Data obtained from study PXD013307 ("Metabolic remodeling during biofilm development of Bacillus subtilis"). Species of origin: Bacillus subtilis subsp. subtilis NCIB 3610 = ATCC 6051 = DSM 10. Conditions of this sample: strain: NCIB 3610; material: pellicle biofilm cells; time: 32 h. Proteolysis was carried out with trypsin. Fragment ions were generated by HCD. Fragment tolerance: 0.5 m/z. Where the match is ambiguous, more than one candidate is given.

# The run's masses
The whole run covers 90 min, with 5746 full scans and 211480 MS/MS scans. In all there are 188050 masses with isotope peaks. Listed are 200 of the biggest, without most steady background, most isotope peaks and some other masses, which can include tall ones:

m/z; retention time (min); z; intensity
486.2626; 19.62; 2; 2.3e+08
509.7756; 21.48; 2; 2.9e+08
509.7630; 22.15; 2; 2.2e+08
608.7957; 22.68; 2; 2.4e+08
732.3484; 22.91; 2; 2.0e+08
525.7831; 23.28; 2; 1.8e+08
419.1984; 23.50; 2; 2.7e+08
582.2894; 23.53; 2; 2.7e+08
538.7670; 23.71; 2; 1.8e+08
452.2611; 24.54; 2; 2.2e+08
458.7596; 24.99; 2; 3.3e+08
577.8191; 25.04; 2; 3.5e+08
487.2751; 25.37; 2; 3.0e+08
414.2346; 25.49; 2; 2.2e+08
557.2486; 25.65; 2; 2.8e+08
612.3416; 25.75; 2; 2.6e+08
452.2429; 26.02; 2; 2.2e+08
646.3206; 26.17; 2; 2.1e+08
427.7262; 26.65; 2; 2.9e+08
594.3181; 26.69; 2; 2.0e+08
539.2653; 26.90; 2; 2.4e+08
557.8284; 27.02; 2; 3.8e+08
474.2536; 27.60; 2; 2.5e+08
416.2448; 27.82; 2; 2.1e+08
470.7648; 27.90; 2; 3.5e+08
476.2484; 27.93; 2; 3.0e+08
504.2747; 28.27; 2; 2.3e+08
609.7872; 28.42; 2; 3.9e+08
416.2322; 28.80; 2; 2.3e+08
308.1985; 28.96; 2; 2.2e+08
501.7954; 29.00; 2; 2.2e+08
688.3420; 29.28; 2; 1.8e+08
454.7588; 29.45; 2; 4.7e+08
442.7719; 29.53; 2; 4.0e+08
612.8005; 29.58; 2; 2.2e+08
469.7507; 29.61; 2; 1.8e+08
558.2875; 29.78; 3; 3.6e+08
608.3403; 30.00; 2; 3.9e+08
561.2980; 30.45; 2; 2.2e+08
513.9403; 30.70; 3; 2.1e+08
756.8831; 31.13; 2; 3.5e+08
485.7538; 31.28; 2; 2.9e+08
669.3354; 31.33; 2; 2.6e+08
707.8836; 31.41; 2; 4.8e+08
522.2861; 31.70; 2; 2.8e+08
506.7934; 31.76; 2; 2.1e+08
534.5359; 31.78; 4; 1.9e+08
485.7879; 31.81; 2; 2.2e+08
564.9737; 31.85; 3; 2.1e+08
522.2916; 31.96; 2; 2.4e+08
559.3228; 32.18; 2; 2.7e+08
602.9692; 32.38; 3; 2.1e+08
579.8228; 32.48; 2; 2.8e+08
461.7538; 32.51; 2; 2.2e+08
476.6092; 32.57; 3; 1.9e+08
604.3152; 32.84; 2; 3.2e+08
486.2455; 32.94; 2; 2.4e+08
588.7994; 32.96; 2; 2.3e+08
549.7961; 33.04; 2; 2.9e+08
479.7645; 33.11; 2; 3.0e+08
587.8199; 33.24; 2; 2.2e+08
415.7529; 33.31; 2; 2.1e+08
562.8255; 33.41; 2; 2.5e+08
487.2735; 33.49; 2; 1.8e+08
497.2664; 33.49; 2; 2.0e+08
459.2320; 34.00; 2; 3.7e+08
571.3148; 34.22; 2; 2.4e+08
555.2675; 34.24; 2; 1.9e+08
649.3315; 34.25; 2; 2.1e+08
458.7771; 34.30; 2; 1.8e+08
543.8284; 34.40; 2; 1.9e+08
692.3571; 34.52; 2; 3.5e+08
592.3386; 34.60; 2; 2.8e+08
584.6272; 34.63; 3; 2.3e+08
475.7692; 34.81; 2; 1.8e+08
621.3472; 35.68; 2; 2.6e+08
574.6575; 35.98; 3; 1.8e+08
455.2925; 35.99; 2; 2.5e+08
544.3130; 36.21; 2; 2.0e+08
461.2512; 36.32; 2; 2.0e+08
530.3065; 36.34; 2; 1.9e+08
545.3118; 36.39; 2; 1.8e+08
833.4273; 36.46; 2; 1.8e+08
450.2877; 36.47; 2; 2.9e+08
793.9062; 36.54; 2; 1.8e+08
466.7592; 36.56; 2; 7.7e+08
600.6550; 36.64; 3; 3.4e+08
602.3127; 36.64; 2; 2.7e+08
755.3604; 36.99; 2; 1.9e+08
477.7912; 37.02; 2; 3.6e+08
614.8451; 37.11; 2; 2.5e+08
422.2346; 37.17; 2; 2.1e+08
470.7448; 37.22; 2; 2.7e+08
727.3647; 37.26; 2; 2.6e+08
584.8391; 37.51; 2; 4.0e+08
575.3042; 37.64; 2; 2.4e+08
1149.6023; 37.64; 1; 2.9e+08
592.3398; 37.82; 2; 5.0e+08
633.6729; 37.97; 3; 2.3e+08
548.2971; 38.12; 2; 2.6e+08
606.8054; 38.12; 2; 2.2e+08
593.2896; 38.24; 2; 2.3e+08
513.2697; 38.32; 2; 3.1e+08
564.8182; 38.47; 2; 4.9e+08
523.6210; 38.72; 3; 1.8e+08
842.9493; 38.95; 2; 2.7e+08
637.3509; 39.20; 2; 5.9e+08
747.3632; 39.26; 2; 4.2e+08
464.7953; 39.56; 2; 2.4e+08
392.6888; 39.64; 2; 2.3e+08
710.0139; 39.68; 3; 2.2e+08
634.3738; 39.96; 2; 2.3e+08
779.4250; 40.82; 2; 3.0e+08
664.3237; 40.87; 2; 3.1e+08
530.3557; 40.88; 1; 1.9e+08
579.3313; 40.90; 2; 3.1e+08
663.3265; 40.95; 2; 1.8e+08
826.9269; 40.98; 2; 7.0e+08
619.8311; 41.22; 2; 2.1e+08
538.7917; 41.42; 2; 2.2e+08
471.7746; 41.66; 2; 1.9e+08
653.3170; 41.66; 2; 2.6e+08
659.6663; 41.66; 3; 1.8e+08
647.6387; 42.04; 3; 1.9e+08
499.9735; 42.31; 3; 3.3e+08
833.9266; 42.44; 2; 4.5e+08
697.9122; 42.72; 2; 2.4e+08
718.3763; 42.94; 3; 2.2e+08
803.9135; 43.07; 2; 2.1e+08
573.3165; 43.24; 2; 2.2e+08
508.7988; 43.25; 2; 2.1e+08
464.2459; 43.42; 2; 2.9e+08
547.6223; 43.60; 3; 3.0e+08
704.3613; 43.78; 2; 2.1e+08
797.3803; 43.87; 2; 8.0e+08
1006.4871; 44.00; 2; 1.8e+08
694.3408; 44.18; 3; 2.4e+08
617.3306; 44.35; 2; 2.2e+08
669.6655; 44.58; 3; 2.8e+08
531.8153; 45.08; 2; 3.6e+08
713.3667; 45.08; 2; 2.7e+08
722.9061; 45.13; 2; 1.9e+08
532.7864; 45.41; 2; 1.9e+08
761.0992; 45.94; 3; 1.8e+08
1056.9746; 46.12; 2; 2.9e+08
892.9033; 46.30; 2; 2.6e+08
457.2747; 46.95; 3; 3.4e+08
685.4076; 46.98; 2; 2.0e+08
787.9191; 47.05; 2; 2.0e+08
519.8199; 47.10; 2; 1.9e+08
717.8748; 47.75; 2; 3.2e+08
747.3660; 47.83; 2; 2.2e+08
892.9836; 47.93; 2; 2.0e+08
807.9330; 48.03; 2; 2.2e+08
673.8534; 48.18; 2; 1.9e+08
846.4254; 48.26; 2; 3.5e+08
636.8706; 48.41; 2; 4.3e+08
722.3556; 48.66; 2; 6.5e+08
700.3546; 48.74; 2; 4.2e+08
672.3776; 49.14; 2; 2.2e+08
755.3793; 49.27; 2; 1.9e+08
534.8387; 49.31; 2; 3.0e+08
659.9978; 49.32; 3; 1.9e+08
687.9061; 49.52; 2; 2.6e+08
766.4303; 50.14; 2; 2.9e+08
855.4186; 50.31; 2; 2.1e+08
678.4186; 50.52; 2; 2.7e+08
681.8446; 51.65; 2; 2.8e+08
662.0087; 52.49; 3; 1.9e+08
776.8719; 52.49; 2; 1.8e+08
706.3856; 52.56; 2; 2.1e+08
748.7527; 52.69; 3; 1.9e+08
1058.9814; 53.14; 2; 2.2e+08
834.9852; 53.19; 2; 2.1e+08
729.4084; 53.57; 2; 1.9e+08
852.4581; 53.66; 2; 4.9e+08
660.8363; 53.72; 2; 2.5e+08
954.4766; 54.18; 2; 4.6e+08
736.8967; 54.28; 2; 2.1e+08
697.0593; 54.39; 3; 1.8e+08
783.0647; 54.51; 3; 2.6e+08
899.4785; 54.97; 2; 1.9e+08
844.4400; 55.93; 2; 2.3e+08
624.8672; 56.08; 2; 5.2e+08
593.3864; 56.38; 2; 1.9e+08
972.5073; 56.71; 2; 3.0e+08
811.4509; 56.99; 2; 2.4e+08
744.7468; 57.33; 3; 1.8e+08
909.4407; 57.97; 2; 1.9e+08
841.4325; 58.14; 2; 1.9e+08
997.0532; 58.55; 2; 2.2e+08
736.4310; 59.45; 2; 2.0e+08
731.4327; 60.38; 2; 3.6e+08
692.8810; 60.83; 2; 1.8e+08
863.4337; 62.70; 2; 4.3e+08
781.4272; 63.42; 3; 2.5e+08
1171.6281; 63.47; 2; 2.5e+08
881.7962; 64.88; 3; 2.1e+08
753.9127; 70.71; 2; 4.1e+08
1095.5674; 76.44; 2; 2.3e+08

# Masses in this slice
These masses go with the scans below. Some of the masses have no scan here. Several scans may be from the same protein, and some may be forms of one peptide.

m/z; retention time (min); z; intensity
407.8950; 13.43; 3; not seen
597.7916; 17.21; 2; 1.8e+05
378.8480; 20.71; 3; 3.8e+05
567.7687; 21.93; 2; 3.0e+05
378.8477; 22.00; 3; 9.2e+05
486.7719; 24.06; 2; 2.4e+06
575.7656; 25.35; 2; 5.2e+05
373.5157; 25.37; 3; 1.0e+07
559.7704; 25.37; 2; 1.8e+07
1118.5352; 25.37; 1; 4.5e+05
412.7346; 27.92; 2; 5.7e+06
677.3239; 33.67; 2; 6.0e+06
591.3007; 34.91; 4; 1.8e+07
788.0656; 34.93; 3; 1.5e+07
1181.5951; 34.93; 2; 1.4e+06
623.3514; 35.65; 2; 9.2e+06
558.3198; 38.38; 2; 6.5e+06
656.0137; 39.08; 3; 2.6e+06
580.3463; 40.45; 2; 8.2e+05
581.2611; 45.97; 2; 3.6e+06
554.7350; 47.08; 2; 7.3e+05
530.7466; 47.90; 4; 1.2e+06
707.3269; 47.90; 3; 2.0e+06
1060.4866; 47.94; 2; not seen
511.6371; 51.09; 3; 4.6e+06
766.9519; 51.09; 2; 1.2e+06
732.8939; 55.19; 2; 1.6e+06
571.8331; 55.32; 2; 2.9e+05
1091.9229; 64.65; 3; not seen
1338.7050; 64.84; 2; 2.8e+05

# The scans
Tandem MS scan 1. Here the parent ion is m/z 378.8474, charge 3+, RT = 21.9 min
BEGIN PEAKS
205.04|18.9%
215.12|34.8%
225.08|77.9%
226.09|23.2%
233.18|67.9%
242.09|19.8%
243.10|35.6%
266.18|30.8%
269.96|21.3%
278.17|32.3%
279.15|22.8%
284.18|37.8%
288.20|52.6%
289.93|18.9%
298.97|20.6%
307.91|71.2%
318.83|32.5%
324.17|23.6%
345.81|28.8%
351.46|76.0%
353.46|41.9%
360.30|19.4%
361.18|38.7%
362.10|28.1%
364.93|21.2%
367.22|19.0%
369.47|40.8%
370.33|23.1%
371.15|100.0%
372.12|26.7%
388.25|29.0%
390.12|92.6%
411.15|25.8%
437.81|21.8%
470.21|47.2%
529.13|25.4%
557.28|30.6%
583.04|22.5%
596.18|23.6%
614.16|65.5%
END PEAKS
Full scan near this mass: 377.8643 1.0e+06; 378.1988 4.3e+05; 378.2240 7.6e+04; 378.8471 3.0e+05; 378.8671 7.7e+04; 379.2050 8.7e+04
Annotation: 284.18: y2 +HK; 371.15: y3 +S; 470.21: y4 +V; 557.28: y5 +S; 614.16: y6 +G; 307.91: y6^2+; 437.81: y8^2+ +M(ox)L; 324.17: b6-H2O^2+; 372.12: y3 13C
Sequence: EMM(ox)LGSVSHK
Probability: 0.95
Other possibilities: EM(ox)MLGSVSHK (0.05)
Source protein: Universal stress protein YxiE (yxiE, P42297)

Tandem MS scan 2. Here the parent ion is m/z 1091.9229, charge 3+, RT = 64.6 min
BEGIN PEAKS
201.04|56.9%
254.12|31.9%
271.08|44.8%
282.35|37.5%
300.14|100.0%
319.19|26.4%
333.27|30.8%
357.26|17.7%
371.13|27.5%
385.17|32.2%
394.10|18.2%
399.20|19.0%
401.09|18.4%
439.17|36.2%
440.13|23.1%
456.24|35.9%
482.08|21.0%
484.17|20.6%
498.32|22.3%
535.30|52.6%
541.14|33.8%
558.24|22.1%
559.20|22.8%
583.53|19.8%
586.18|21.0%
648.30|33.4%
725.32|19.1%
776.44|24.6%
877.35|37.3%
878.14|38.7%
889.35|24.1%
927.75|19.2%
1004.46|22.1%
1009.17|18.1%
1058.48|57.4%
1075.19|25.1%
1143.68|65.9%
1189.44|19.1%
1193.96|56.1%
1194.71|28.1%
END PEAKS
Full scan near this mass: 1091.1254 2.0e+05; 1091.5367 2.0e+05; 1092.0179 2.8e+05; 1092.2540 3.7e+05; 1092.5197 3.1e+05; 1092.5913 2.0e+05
Annotation: 877.35: y14^2+; 1058.48: y17^2+ +VYV; 1193.96: y20^2+ +TGI; 201.04: b2 +EA; 300.14: b3 +V; 399.20: b4 +V; 357.26: y3-NH3
Sequence: EAVVTTSSLTGIVYVPEHFIDEIRNEVKK
Probability: 0.90
Source protein: Universal stress protein YxiE (yxiE, P42297)

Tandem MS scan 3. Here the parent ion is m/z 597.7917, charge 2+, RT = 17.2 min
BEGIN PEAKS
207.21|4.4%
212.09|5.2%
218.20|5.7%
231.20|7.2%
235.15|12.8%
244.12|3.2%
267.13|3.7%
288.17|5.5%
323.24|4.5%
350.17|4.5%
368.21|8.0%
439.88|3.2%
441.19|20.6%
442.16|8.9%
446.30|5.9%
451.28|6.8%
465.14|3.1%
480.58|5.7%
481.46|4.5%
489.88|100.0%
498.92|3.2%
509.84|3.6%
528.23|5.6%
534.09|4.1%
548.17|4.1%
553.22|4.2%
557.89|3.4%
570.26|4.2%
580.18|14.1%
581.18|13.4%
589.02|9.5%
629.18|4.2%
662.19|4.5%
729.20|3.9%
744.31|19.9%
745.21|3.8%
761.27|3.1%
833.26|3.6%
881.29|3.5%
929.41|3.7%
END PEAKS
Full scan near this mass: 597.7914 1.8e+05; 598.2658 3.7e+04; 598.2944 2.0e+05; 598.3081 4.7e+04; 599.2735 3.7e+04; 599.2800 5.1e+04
Annotation: 218.20: y2 +AK; 528.23: y5 +PNV; 629.18: y6 +T; 744.31: y7 +D; 881.29: y8 +H; 441.19: y8^2+; 489.88: y9^2+ +P; 451.28: b4; 548.17: b5-H2O; 589.02: precursor-H2O^2+; 745.21: y7 13C
Sequence: TDPHDTPNVAK
Probability: 0.99
Source protein: Cell division protein FtsX (ftsX, O34876)

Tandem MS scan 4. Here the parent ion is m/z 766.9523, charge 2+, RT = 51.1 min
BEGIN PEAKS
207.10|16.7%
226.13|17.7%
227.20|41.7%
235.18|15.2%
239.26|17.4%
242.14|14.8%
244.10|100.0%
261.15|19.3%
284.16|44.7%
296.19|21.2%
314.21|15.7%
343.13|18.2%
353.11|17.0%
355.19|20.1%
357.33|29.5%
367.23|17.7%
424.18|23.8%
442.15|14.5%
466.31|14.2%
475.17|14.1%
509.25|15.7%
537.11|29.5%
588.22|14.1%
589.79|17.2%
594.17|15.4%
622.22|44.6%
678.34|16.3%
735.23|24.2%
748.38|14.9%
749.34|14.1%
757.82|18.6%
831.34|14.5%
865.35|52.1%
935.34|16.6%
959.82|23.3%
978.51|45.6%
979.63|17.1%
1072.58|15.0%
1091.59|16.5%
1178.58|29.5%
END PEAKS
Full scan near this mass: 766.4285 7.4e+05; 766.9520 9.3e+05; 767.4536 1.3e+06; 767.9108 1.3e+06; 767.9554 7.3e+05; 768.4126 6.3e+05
Annotation: 244.10: y2 +PK; 357.33: y3 +L; 865.35: y7; 978.51: y8 +I; 1091.59: y9 +I; 1178.58: y10 +S; 589.79: y10^2+; 284.16: b3 +LAV; 355.19: b4 +A; 442.15: b5 +S; 226.13: y2-H2O; 424.18: b5-H2O; 757.82: precursor-H2O^2+; 979.63: y8 13C
Sequence: LAVASIIGQHWLPK
Probability: 0.99
Source protein: Uncharacterized HTH-type transcriptional regulator YkuM (ykuM, O34827)

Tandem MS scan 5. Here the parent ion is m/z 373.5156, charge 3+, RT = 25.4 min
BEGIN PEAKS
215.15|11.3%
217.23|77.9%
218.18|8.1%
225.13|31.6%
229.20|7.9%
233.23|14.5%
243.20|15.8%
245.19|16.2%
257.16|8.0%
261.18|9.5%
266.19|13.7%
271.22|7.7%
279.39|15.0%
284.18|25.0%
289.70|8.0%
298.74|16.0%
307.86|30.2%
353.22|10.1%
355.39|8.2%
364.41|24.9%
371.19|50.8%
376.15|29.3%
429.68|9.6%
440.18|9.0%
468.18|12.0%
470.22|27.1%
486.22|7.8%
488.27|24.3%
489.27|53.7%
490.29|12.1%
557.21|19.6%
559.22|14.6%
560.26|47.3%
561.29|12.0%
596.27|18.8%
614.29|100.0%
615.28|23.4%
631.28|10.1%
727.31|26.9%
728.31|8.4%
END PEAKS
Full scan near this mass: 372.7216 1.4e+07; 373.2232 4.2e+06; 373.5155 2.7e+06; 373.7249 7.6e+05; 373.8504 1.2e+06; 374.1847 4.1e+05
Relative to scan 1, the neutral mass is about 16.00 Da lighter. The peaks in common include that scan's y2, y3, y4, y5, y6 and y6^2+. Shifted by that mass, divided by the ion's charge: scan 1's y8^2+ to 429.68.
Annotation: 284.18: y2 +HK; 371.19: y3 +S; 470.22: y4 +V; 557.21: y5 +S; 279.39: y5^2+; 614.29: y6 +G; 307.86: y6^2+; 727.31: y7 +L; 364.41: y7^2+; 429.68: y8^2+ +M; 261.18: b2 +EM; 486.22: y9-H2O^2+; 615.28: y6 13C; 728.31: y7 13C
Sequence: EMMLGSVSHK
Probability: 0.99
Source protein: Universal stress protein YxiE (yxiE, P42297)

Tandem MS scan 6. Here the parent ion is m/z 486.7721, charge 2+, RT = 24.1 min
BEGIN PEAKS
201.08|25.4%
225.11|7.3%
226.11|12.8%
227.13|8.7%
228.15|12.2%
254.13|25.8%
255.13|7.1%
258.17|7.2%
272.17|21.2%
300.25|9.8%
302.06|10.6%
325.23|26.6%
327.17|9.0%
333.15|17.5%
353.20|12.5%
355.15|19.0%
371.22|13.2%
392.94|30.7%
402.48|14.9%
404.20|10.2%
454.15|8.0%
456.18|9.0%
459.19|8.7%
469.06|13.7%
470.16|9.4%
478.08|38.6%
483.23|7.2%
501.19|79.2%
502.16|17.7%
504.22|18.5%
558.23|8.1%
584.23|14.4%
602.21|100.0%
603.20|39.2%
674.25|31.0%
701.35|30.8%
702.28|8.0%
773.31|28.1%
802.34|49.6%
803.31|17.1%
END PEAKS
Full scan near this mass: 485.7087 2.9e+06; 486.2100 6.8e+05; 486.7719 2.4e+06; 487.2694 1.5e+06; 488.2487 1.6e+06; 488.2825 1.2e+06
Annotation: 333.15: y3 +GEK; 404.20: y4 +A; 501.19: y5 +P; 602.21: y6 +T; 701.35: y7 +V; 802.34: y8 +T; 272.17: b3 +GLT; 371.22: b4 +V; 258.17: y2-H2O; 483.23: y5-H2O; 584.23: y6-H2O; 254.13: b3-H2O; 353.20: b4-H2O; 454.15: b5-H2O; 478.08: precursor-H2O^2+; 502.16: y5 13C; 603.20: y6 13C; 702.28: y7 13C; 803.31: y8 13C
Sequence: GLTVTPAGEK
Probability: 0.98
Source protein: Uncharacterized HTH-type transcriptional regulator YkuM (ykuM, O34827)

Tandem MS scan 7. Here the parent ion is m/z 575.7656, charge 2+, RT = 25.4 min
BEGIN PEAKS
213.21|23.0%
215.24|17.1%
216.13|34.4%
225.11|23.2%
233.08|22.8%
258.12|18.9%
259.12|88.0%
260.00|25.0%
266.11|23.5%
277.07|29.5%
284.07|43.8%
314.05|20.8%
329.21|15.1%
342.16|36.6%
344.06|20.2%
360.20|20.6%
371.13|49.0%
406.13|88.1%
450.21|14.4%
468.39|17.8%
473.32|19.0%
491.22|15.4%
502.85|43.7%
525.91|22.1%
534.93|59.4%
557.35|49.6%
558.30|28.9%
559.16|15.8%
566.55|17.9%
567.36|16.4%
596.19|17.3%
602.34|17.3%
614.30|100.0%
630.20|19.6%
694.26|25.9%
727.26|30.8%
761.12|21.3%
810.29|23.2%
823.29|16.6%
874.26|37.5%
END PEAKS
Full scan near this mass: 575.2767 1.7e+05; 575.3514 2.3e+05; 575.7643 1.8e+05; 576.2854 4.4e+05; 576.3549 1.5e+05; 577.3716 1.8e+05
Compared with scan 1, the neutral mass is about 16.00 Da heavier. The peaks in common include scan 1's y2, y3, y5 and y6.
Annotation: 284.07: y2 +HK; 371.13: y3 +S; 557.35: y5 +SV; 614.30: y6 +G; 727.26: y7 +L; 874.26: y8 +M(ox); 277.07: b2 +EM(ox); 502.85: b9^2+; 266.11: y2-H2O; 596.19: y6-H2O; 259.12: b2-H2O; 406.13: b3-H2O; 566.55: precursor-H2O^2+
Sequence: EM(ox)M(ox)LGSVSHK
Probability: 0.99
Source protein: Universal stress protein YxiE (yxiE, P42297)

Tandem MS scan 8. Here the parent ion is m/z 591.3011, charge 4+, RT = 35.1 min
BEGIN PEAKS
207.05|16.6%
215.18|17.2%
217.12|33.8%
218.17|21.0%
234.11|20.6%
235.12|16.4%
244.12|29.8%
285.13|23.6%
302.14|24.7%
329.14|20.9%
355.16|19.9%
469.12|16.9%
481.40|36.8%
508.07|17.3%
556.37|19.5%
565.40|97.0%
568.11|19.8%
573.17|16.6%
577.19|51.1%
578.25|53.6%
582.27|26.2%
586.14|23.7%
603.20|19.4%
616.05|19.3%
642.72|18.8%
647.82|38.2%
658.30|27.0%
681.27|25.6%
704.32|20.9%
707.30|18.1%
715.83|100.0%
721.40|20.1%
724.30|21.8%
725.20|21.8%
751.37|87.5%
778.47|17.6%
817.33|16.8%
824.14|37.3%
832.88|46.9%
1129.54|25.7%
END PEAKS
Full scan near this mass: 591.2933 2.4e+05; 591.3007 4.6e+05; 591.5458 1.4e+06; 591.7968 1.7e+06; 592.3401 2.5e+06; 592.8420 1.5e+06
Annotation: 355.16: y3 +HAK; 469.12: y4 +N; 582.27: y5 +L; 824.14: y7 +EI; 481.40: y8^2+ +H; 1129.54: y10 +PA; 565.40: y10^2+; 658.30: y12^2+ +GE; 751.37: y14^2+ +AN; 832.88: y15^2+ +Y; 285.13: b3 +GVQ; 586.14: b6 +AET; 568.11: b6-H2O; 681.27: b7-H2O; 715.83: y13^2+ or b20^3+
Sequence: GVQAETIYANGEPAHEILNHAK
Probability: 0.99
Source protein: Universal stress protein YxiE (yxiE, P42297)

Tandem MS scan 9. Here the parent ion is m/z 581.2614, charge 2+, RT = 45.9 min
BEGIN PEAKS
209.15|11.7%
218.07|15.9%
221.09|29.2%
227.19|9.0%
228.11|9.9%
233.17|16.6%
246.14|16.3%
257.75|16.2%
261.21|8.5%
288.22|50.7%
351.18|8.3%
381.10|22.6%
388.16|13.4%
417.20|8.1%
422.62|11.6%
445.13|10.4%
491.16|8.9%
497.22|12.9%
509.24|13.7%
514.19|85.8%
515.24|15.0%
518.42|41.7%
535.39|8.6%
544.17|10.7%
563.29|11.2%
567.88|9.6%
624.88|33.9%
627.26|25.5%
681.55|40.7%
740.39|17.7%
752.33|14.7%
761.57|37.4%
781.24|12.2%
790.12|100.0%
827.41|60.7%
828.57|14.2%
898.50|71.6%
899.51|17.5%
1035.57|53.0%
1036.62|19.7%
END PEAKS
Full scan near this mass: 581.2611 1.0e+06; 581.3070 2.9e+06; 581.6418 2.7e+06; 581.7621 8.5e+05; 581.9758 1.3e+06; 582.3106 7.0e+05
Annotation: no ion series assigned
Sequence: no confident match

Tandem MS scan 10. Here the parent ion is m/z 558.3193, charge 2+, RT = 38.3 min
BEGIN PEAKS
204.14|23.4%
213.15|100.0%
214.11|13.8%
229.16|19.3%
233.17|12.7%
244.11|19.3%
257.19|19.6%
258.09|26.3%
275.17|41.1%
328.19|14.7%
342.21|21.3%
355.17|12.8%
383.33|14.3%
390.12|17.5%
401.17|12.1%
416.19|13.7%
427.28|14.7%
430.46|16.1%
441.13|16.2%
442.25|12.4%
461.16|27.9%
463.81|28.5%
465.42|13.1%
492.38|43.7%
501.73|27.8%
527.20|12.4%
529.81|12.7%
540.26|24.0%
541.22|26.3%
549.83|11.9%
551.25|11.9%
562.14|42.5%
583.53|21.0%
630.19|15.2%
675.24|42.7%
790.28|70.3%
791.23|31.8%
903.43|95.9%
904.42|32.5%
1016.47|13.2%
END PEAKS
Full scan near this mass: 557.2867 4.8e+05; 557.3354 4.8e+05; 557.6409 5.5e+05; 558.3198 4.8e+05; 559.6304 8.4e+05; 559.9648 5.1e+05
Annotation: 275.17: y2 +QK; 390.12: y3 +D; 461.16: y4 +A; 562.14: y5 +T; 675.24: y6 +L; 790.28: y7 +D; 903.43: y8 +I; 1016.47: y9 +L; 213.15: b2 +VL; 441.13: b4 +ID; 257.19: y2-H2O; 258.09: y2-NH3; 791.23: y7 13C; 904.42: y8 13C
Sequence: VLIDLTADQK
Probability: 0.99
Source protein: Cell division protein FtsX (ftsX, O34876)

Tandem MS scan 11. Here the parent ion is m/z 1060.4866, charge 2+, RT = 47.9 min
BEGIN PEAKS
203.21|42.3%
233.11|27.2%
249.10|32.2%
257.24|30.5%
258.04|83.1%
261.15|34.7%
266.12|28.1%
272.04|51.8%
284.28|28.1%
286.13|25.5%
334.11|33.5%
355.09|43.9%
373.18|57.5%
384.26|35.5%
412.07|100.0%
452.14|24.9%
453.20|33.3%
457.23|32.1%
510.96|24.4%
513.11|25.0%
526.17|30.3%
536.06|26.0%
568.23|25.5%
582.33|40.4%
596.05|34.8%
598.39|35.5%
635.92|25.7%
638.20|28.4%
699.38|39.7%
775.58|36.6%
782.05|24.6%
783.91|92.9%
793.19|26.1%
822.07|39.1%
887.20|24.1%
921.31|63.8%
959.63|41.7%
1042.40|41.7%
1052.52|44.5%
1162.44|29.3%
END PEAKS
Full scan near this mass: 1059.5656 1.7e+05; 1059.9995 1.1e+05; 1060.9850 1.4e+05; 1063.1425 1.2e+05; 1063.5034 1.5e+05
Annotation: 412.07: y3 +HQK; 598.39: y4 +W; 921.31: y6 +HW; 1162.44: y8 +IQ; 783.91: y11^2+ +FQE; 959.63: y14^2+ +STY; 272.04: b3-H2O; 536.06: b5-H2O
Sequence: SDSTYFQEIQHWWHQK
Probability: 0.90
Source protein: Uncharacterized HTH-type transcriptional regulator YkuM (ykuM, O34827)

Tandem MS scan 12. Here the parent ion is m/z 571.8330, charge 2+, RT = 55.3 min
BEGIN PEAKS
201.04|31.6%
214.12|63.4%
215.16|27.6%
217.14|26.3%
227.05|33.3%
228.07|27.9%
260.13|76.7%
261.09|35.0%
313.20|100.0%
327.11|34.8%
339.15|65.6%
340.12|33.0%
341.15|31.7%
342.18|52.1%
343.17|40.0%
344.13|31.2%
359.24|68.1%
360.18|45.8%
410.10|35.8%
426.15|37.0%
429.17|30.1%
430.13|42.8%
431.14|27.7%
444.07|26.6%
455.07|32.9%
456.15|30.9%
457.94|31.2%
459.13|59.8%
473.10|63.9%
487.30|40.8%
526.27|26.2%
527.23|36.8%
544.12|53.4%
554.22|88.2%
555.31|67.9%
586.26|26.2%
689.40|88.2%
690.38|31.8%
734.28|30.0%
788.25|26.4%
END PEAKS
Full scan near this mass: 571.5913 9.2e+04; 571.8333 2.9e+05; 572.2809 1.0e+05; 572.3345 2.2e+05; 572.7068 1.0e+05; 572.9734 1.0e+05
Annotation: 260.13: y2 +IK; 359.24: y3 +V; 487.30: y4 +Q; 586.26: y5 +V; 339.15: b3 +(pyro)-QVQ; 410.10: b4 +A
Sequence: (pyro)-QVQAFVQVIK
Probability: 0.99
Source protein: Uncharacterized HTH-type transcriptional regulator YkuM (ykuM, O34827)

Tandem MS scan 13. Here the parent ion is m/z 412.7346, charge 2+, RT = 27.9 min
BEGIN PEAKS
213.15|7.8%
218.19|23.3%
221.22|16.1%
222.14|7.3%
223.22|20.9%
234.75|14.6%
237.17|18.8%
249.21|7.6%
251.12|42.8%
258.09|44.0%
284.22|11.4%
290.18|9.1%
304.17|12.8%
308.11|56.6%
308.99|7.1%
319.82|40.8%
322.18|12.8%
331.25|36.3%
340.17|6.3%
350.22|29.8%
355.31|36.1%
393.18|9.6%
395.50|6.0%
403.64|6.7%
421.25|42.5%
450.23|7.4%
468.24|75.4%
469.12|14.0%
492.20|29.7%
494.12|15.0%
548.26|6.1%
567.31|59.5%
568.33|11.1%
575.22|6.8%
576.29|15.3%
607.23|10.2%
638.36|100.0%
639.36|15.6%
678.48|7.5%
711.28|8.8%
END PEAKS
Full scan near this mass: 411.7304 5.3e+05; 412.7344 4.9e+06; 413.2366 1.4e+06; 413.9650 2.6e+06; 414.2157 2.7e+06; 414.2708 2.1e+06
Annotation: 218.19: y2 +AK; 331.25: y3 +L; 468.24: y4 +H; 234.75: y4^2+; 567.31: y5 +V; 284.22: y5^2+; 638.36: y6 +A; 319.82: y6^2+; 355.31: y7^2+ +A; 258.09: b3 +DAA; 494.12: b5 +VH; 607.23: b6 +L; 304.17: b6^2+; 678.48: b7 +A; 450.23: y4-H2O; 403.64: precursor-H2O^2+; 469.12: y4 13C; 568.33: y5 13C; 639.36: y6 13C
Sequence: DAAVHLAK
Probability: 0.99
Source protein: Universal stress protein YxiE (yxiE, P42297)

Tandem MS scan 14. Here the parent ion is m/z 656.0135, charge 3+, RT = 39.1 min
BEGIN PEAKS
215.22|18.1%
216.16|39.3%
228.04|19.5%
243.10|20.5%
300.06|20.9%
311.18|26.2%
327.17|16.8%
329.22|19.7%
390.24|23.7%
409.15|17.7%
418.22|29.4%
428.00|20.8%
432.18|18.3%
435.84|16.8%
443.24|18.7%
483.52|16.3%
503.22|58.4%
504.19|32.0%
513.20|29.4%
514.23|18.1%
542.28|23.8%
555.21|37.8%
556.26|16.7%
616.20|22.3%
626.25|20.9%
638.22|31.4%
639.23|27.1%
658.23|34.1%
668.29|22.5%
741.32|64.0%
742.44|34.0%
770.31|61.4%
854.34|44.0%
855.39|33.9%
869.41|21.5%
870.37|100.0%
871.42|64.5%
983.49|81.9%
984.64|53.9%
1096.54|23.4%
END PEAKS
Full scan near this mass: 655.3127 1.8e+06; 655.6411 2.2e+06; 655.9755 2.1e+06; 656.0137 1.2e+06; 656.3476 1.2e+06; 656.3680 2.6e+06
Annotation: 418.22: y4; 555.21: y5 +H; 668.29: y6 +I; 428.00: y8^2+ +GE; 1096.54: y10 +LE; 409.15: y11^3+ +E; 513.20: b4; 626.25: b5 +I; 741.32: b6 +D; 870.37: b7 +E; 435.84: b7^2+; 243.10: y2-NH3; 854.34: y8 or b15^2+; 983.49: y9 or b8; 556.26: y5 13C; 742.44: b6 13C; 871.42: b7 13C
Sequence: IRENIDELEGEIHGTLK
Probability: 0.99
Source protein: Uncharacterized HTH-type transcriptional regulator YkuM (ykuM, O34827)

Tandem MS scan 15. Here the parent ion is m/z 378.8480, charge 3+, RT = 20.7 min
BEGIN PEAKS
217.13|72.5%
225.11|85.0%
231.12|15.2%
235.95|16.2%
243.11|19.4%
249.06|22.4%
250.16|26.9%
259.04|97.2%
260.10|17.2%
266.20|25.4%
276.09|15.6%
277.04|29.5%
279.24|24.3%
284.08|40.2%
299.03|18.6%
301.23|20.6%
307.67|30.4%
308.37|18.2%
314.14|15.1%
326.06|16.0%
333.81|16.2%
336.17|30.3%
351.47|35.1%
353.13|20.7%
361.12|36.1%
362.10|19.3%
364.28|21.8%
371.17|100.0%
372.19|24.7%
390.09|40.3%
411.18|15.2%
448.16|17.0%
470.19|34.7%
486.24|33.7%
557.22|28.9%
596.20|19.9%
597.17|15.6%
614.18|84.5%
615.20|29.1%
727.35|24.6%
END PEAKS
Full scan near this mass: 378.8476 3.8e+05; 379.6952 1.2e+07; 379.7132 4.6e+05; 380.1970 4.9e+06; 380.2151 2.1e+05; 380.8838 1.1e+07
Same precursor as scan 1. A modification may sit on another residue here, which would move the fragments between the two sites. Recurring here: that scan's y2, y3, y4, y5, y6 and y6^2+.
Annotation: 284.08: y2 +HK; 371.17: y3 +S; 470.19: y4 +V; 557.22: y5 +S; 279.24: y5^2+; 614.18: y6 +G; 307.67: y6^2+; 727.35: y7 +L; 364.28: y7^2+; 277.04: b2 +EM(ox); 353.13: y3-H2O; 259.04: b2-H2O; 390.09: b3-H2O; 249.06: a2; 372.19: y3 13C; 615.20: y6 13C
Sequence: EM(ox)MLGSVSHK
Probability: 0.95
Source protein: Universal stress protein YxiE (yxiE, P42297)

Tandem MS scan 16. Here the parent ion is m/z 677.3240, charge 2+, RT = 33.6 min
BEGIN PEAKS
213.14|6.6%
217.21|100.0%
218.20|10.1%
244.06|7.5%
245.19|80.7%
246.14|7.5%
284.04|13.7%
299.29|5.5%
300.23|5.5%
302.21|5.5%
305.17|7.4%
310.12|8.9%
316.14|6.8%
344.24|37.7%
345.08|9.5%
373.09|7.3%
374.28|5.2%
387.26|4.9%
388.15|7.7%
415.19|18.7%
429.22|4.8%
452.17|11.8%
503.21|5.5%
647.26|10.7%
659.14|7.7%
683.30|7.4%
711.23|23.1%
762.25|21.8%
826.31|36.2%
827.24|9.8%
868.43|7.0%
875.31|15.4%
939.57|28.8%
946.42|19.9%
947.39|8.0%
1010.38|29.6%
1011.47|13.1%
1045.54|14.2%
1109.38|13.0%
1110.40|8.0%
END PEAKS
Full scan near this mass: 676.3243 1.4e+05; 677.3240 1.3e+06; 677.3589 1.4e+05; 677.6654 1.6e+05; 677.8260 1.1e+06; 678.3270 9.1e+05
Annotation: 305.17: y3 +SAK; 452.17: y4 +M(ox); 711.23: y7 +GSD; 826.31: y8 +D; 939.57: y9 +I; 1010.38: y10 +A; 1109.38: y11 +V; 245.19: b2 +ML; 344.24: b3 +V; 415.19: b4 +A; 683.30: b7-NH3; 217.21: a2; 316.14: a3; 387.26: a4; 827.24: y8 13C; 1011.47: y10 13C; 1110.40: y11 13C
Sequence: MLVAIDGSDM(ox)SAK
Probability: 0.99
Source protein: Universal stress protein YxiE (yxiE, P42297)

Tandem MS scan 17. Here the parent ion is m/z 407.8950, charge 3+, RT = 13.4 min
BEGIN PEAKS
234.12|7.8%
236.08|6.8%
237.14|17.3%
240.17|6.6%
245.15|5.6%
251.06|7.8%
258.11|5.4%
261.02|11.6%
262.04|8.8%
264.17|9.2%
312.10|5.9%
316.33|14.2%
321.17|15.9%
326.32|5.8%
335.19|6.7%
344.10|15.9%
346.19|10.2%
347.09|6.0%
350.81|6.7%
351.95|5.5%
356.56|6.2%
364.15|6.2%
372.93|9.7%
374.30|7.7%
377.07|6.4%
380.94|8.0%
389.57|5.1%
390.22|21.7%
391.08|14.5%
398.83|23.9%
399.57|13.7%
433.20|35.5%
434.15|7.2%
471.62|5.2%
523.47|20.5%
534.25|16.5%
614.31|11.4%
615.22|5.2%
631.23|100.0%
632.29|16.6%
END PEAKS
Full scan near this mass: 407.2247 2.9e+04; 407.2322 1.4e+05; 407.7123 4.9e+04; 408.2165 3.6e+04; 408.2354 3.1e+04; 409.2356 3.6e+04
Annotation: no ion series assigned
Sequence: unidentified

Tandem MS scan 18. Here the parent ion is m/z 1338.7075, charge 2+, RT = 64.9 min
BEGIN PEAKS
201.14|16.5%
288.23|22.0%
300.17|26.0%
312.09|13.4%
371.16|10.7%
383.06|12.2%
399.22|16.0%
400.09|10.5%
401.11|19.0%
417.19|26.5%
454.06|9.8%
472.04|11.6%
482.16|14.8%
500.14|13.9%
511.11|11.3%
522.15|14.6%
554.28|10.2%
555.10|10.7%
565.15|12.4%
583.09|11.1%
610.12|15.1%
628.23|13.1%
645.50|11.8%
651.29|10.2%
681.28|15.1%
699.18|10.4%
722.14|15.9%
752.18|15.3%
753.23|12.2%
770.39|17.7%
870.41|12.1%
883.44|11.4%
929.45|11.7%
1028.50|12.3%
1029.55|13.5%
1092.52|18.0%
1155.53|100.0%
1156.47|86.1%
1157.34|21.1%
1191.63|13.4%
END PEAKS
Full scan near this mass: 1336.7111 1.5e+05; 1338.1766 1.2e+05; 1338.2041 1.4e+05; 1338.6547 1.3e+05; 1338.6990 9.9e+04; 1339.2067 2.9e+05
Annotation: 288.23: y2 +IR; 417.19: y3 +E; 645.50: y5 +ID; 929.45: y7 +HF; 1155.53: y9 +PE; 201.14: b2 +EA; 300.17: b3 +V; 399.22: b4 +V; 500.14: b5 +T; 628.23: y5-NH3; 482.16: b5-H2O; 870.41: b9-H2O; 1028.50: b11-H2O; 371.16: a4; 1156.47: y9 13C
Sequence: EAVVTTSSLTGIVYVPEHFIDEIR via the M+1 peak
Probability: 0.90
Source protein: Universal stress protein YxiE (yxiE, P42297)

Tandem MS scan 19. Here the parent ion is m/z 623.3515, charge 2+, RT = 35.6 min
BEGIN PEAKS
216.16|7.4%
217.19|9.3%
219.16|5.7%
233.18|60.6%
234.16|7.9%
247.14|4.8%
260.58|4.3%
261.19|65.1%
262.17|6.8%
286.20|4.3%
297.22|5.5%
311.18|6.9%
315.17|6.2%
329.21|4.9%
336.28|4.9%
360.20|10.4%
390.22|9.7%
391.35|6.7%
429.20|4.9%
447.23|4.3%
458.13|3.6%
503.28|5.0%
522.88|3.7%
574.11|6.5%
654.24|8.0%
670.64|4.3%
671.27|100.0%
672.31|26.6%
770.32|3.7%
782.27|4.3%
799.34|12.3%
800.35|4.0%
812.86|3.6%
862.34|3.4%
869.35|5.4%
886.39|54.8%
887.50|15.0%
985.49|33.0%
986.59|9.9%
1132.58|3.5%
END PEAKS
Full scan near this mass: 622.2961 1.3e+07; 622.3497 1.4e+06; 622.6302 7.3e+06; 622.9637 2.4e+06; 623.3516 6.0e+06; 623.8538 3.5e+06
Annotation: 390.22: y3 +SQR; 503.28: y4 +L; 671.27: y6 +PA; 336.28: y6^2+; 799.34: y7 +Q; 886.39: y8 +S; 985.49: y9 +V; 1132.58: y10 +F; 261.19: b2 +LF; 360.20: b3 +V; 447.23: b4 +S; 782.27: y7-NH3; 869.35: y8-NH3; 429.20: b4-H2O; 233.18: a2; 800.35: y7 13C; 887.50: y8 13C; 986.59: y9 13C
Sequence: LFVSQPALSQR
Probability: 0.99
Source protein: Uncharacterized HTH-type transcriptional regulator YkuM (ykuM, O34827)

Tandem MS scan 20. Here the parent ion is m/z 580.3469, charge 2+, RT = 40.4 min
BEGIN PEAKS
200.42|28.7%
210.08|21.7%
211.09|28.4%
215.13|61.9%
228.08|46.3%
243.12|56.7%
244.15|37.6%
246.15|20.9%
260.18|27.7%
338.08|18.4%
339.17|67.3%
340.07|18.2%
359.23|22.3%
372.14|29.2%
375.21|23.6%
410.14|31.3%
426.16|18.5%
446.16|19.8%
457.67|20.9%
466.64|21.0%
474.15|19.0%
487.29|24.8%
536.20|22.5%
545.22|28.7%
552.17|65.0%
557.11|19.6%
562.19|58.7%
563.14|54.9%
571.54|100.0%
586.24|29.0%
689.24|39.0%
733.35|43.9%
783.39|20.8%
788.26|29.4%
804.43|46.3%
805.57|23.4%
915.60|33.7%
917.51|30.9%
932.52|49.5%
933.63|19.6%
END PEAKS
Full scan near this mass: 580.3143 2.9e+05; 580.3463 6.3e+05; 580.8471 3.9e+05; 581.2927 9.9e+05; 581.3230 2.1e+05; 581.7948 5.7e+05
Relative to scan 12, the neutral mass is about 17.03 Da heavier. Recurring here: that scan's y2, y3, y4 and y5.
Annotation: 260.18: y2 +IK; 359.23: y3 +V; 487.29: y4 +Q; 586.24: y5 +V; 733.35: y6 +F; 804.43: y7 +A; 932.52: y8 +Q; 466.64: y8^2+; 228.08: b2 +QV; 243.12: y2-NH3; 210.08: b2-H2O; 211.09: b2-NH3; 338.08: b3-H2O; 339.17: b3-NH3; 410.14: b4-NH3; 783.39: b7-H2O; 571.54: precursor-H2O^2+; 805.57: y7 13C; 933.63: y8 13C
Sequence: QVQAFVQVIK
Probability: 0.99
Source protein: Uncharacterized HTH-type transcriptional regulator YkuM (ykuM, O34827)

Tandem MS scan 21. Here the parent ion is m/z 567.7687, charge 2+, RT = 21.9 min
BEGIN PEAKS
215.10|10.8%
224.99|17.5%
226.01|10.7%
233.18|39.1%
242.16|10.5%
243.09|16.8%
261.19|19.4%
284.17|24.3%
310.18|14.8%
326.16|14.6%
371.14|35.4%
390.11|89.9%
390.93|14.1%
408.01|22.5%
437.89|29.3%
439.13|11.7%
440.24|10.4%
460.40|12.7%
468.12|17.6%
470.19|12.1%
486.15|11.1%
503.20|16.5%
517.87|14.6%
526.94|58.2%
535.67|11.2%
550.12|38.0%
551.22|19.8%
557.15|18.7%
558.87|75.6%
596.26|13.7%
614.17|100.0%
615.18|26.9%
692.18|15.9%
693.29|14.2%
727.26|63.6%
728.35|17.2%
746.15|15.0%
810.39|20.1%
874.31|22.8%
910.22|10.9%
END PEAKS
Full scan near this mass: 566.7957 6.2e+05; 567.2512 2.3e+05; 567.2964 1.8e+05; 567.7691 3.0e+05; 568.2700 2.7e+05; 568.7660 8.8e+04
The same neutral mass as scan 15, at another charge. A modification may sit on another residue here, which would move the fragments between the two sites. Shared peaks include scan 15's y2, y3, y4, y5, y6 and y7.
Annotation: 284.17: y2 +HK; 371.14: y3 +S; 470.19: y4 +V; 557.15: y5 +S; 614.17: y6 +G; 727.26: y7 +L; 874.31: y8 +M(ox); 437.89: y8^2+; 408.01: b3 +EMM(ox); 746.15: b7-H2O; 503.20: y9^2+ or b4-H2O; 558.87: precursor-H2O^2+; 615.18: y6 13C; 728.35: y7 13C
Sequence: EMM(ox)LGSVSHK
Probability: 0.99
Source protein: Universal stress protein YxiE (yxiE, P42297)

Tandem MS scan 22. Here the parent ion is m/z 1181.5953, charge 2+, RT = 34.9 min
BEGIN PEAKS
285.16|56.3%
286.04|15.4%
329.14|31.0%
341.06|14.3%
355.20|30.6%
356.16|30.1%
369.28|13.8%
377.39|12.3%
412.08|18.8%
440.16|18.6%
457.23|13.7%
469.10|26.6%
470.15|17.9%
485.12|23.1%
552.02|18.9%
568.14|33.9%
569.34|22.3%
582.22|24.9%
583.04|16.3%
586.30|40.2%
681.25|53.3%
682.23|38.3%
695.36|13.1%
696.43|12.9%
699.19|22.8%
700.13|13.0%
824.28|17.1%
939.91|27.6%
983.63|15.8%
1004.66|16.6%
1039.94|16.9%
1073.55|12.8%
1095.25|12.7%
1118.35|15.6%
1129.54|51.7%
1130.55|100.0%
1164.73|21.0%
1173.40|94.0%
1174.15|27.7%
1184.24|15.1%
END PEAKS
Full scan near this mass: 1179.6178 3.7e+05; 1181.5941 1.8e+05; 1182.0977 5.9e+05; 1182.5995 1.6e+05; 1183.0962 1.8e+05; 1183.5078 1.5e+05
The same neutral mass as scan 8, at another charge and at about the same time. Shared peaks include that scan's b3, b6, y3, y4, y5, y7 and y10.
Annotation: 355.20: y3 +HAK; 469.10: y4 +N; 582.22: y5 +L; 695.36: y6 +I; 824.28: y7 +E; 1129.54: y10 +PAH; 285.16: b3 +GVQ; 485.12: b5 +AE; 586.30: b6 +T; 699.19: b7 +I; 568.14: b6-H2O; 681.25: b7-H2O; 457.23: a5; 1173.40: precursor-NH3^2+; 700.13: b7 13C
Sequence: GVQAETIYANGEPAHEILNHAK
Probability: 0.99
Source protein: Universal stress protein YxiE (yxiE, P42297)

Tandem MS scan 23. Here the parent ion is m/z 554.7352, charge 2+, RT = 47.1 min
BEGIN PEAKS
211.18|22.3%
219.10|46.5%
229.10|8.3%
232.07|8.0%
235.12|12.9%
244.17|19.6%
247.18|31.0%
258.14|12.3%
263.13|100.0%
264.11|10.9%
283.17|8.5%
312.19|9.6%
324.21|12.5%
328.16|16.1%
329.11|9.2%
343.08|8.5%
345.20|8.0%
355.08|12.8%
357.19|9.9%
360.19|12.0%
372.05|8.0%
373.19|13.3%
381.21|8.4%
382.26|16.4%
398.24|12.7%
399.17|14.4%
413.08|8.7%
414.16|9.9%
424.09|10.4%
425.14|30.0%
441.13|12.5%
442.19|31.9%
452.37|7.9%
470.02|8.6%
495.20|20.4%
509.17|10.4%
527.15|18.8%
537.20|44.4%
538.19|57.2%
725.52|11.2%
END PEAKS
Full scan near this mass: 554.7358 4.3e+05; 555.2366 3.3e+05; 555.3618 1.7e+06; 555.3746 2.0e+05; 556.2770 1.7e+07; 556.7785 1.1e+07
Annotation: 263.13: y2 +PF; 247.18: b2 +DM; 360.19: b3 +L; 229.10: b2-H2O; 219.10: a2
Sequence: DMLDQENPF
Probability: 0.90
Source protein: Uncharacterized HTH-type transcriptional regulator YkuM (ykuM, O34827)

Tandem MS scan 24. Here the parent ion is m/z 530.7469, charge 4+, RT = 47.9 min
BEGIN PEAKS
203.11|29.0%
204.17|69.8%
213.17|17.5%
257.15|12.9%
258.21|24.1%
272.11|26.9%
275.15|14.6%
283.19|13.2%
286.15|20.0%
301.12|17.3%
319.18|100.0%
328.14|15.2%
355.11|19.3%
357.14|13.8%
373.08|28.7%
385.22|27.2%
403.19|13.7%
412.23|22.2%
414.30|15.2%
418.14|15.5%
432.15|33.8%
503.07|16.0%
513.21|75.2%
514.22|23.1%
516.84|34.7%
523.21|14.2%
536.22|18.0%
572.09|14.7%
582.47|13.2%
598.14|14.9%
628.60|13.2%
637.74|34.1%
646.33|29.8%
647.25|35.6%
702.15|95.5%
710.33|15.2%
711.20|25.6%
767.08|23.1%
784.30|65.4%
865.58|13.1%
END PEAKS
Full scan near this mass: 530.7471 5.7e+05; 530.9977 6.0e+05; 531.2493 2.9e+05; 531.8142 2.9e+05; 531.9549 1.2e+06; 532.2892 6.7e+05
Annotation: 275.15: y2 +QK; 412.23: y3 +H; 598.14: y4 +W; 784.30: y5 +W; 646.33: y9^2+; 710.33: y10^2+ +Q; 523.21: y11^3+ +F; 865.58: y12^2+ +Y; 203.11: b2 +SD; 257.15: y2-H2O; 258.21: y2-NH3; 272.11: b3-H2O; 373.08: b4-H2O; 536.22: b9^2+ or b5-H2O
Sequence: SDSTYFQEIQHWWHQK
Probability: 0.99
Source protein: Uncharacterized HTH-type transcriptional regulator YkuM (ykuM, O34827)

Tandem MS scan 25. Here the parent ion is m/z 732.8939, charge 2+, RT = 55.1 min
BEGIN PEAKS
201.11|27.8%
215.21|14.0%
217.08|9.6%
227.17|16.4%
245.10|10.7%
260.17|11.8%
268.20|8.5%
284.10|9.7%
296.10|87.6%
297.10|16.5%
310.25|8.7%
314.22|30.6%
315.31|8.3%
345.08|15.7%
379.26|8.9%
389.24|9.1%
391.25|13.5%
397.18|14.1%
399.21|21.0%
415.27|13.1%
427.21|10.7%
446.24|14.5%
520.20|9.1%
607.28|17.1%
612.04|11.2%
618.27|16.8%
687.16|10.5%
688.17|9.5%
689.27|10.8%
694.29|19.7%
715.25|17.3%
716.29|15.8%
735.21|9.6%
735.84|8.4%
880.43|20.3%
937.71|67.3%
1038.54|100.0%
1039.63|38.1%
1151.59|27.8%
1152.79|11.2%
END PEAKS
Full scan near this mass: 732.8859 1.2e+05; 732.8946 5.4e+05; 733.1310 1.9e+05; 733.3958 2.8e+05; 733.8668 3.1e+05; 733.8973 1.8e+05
Annotation: 260.17: y2 +LK; 391.25: y3 +M; 520.20: y4 +E; 607.28: y5 +S; 694.29: y6 +S; 880.43: y7 +W; 1038.54: y9 +TG; 1151.59: y10 +I; 201.11: b2 +IS; 314.22: b3 +L; 427.21: b4 +I; 296.10: b3-H2O; 399.21: a4; 1039.63: y9 13C
Sequence: ISLITGWSSEMLK
Probability: 0.99
Source protein: Uncharacterized HTH-type transcriptional regulator YkuM (ykuM, O34827)

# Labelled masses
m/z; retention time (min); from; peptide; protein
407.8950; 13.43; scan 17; unknown; -
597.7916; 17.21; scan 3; TDPHDTPNVAK; ftsX
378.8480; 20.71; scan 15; EM(ox)MLGSVSHK; yxiE
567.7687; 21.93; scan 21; EMM(ox)LGSVSHK; yxiE
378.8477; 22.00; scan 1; EMM(ox)LGSVSHK (site uncertain); yxiE
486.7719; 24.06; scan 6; GLTVTPAGEK; ykuM
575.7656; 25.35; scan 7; EM(ox)M(ox)LGSVSHK; yxiE
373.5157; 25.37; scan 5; EMMLGSVSHK; yxiE
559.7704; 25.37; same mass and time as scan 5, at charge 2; EMMLGSVSHK; yxiE
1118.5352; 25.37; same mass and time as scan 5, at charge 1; EMMLGSVSHK; yxiE
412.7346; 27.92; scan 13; DAAVHLAK; yxiE
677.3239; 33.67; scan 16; MLVAIDGSDM(ox)SAK; yxiE
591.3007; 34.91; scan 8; GVQAETIYANGEPAHEILNHAK; yxiE
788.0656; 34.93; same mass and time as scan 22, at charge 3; GVQAETIYANGEPAHEILNHAK; yxiE
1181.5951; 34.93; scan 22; GVQAETIYANGEPAHEILNHAK; yxiE
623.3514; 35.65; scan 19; LFVSQPALSQR; ykuM
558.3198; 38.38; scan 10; VLIDLTADQK; ftsX
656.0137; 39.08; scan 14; IRENIDELEGEIHGTLK; ykuM
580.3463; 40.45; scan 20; QVQAFVQVIK; ykuM
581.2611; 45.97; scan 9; unknown; -
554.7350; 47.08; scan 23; DMLDQENPF; ykuM
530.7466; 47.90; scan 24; SDSTYFQEIQHWWHQK; ykuM
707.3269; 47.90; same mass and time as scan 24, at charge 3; SDSTYFQEIQHWWHQK; ykuM
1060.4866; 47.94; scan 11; SDSTYFQEIQHWWHQK; ykuM
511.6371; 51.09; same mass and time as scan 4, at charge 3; LAVASIIGQHWLPK; ykuM
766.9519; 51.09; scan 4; LAVASIIGQHWLPK; ykuM
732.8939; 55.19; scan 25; ISLITGWSSEMLK; ykuM
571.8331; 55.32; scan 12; (pyro)-QVQAFVQVIK; ykuM
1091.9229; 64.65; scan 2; EAVVTTSSLTGIVYVPEHFIDEIRNEVKK; yxiE
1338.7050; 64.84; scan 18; EAVVTTSSLTGIVYVPEHFIDEIR via the M+1 peak; yxiE

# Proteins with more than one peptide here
- Scans 1, 2, 5, 7, 8, 13, 15, 16, 18, 21 and 22: 6 peptides of Universal stress protein YxiE (yxiE, P42297). These scans cover residues 5-17, 20-27, 41-69, 86-107 and 126-135 of its 148 residues.
- Scans 3 and 10: 2 peptides of Cell division protein FtsX (ftsX, O34876). These scans cover residues 62-71 and 130-140 of its 296 residues.
- Scans 4, 6, 11, 12, 14, 19, 20, 23, 24 and 25: 8 peptides of Uncharacterized HTH-type transcriptional regulator YkuM (ykuM, O34827). These scans cover residues 25-35, 54-63, 78-108, 122-134, 189-204 and 275-293 of its 293 residues.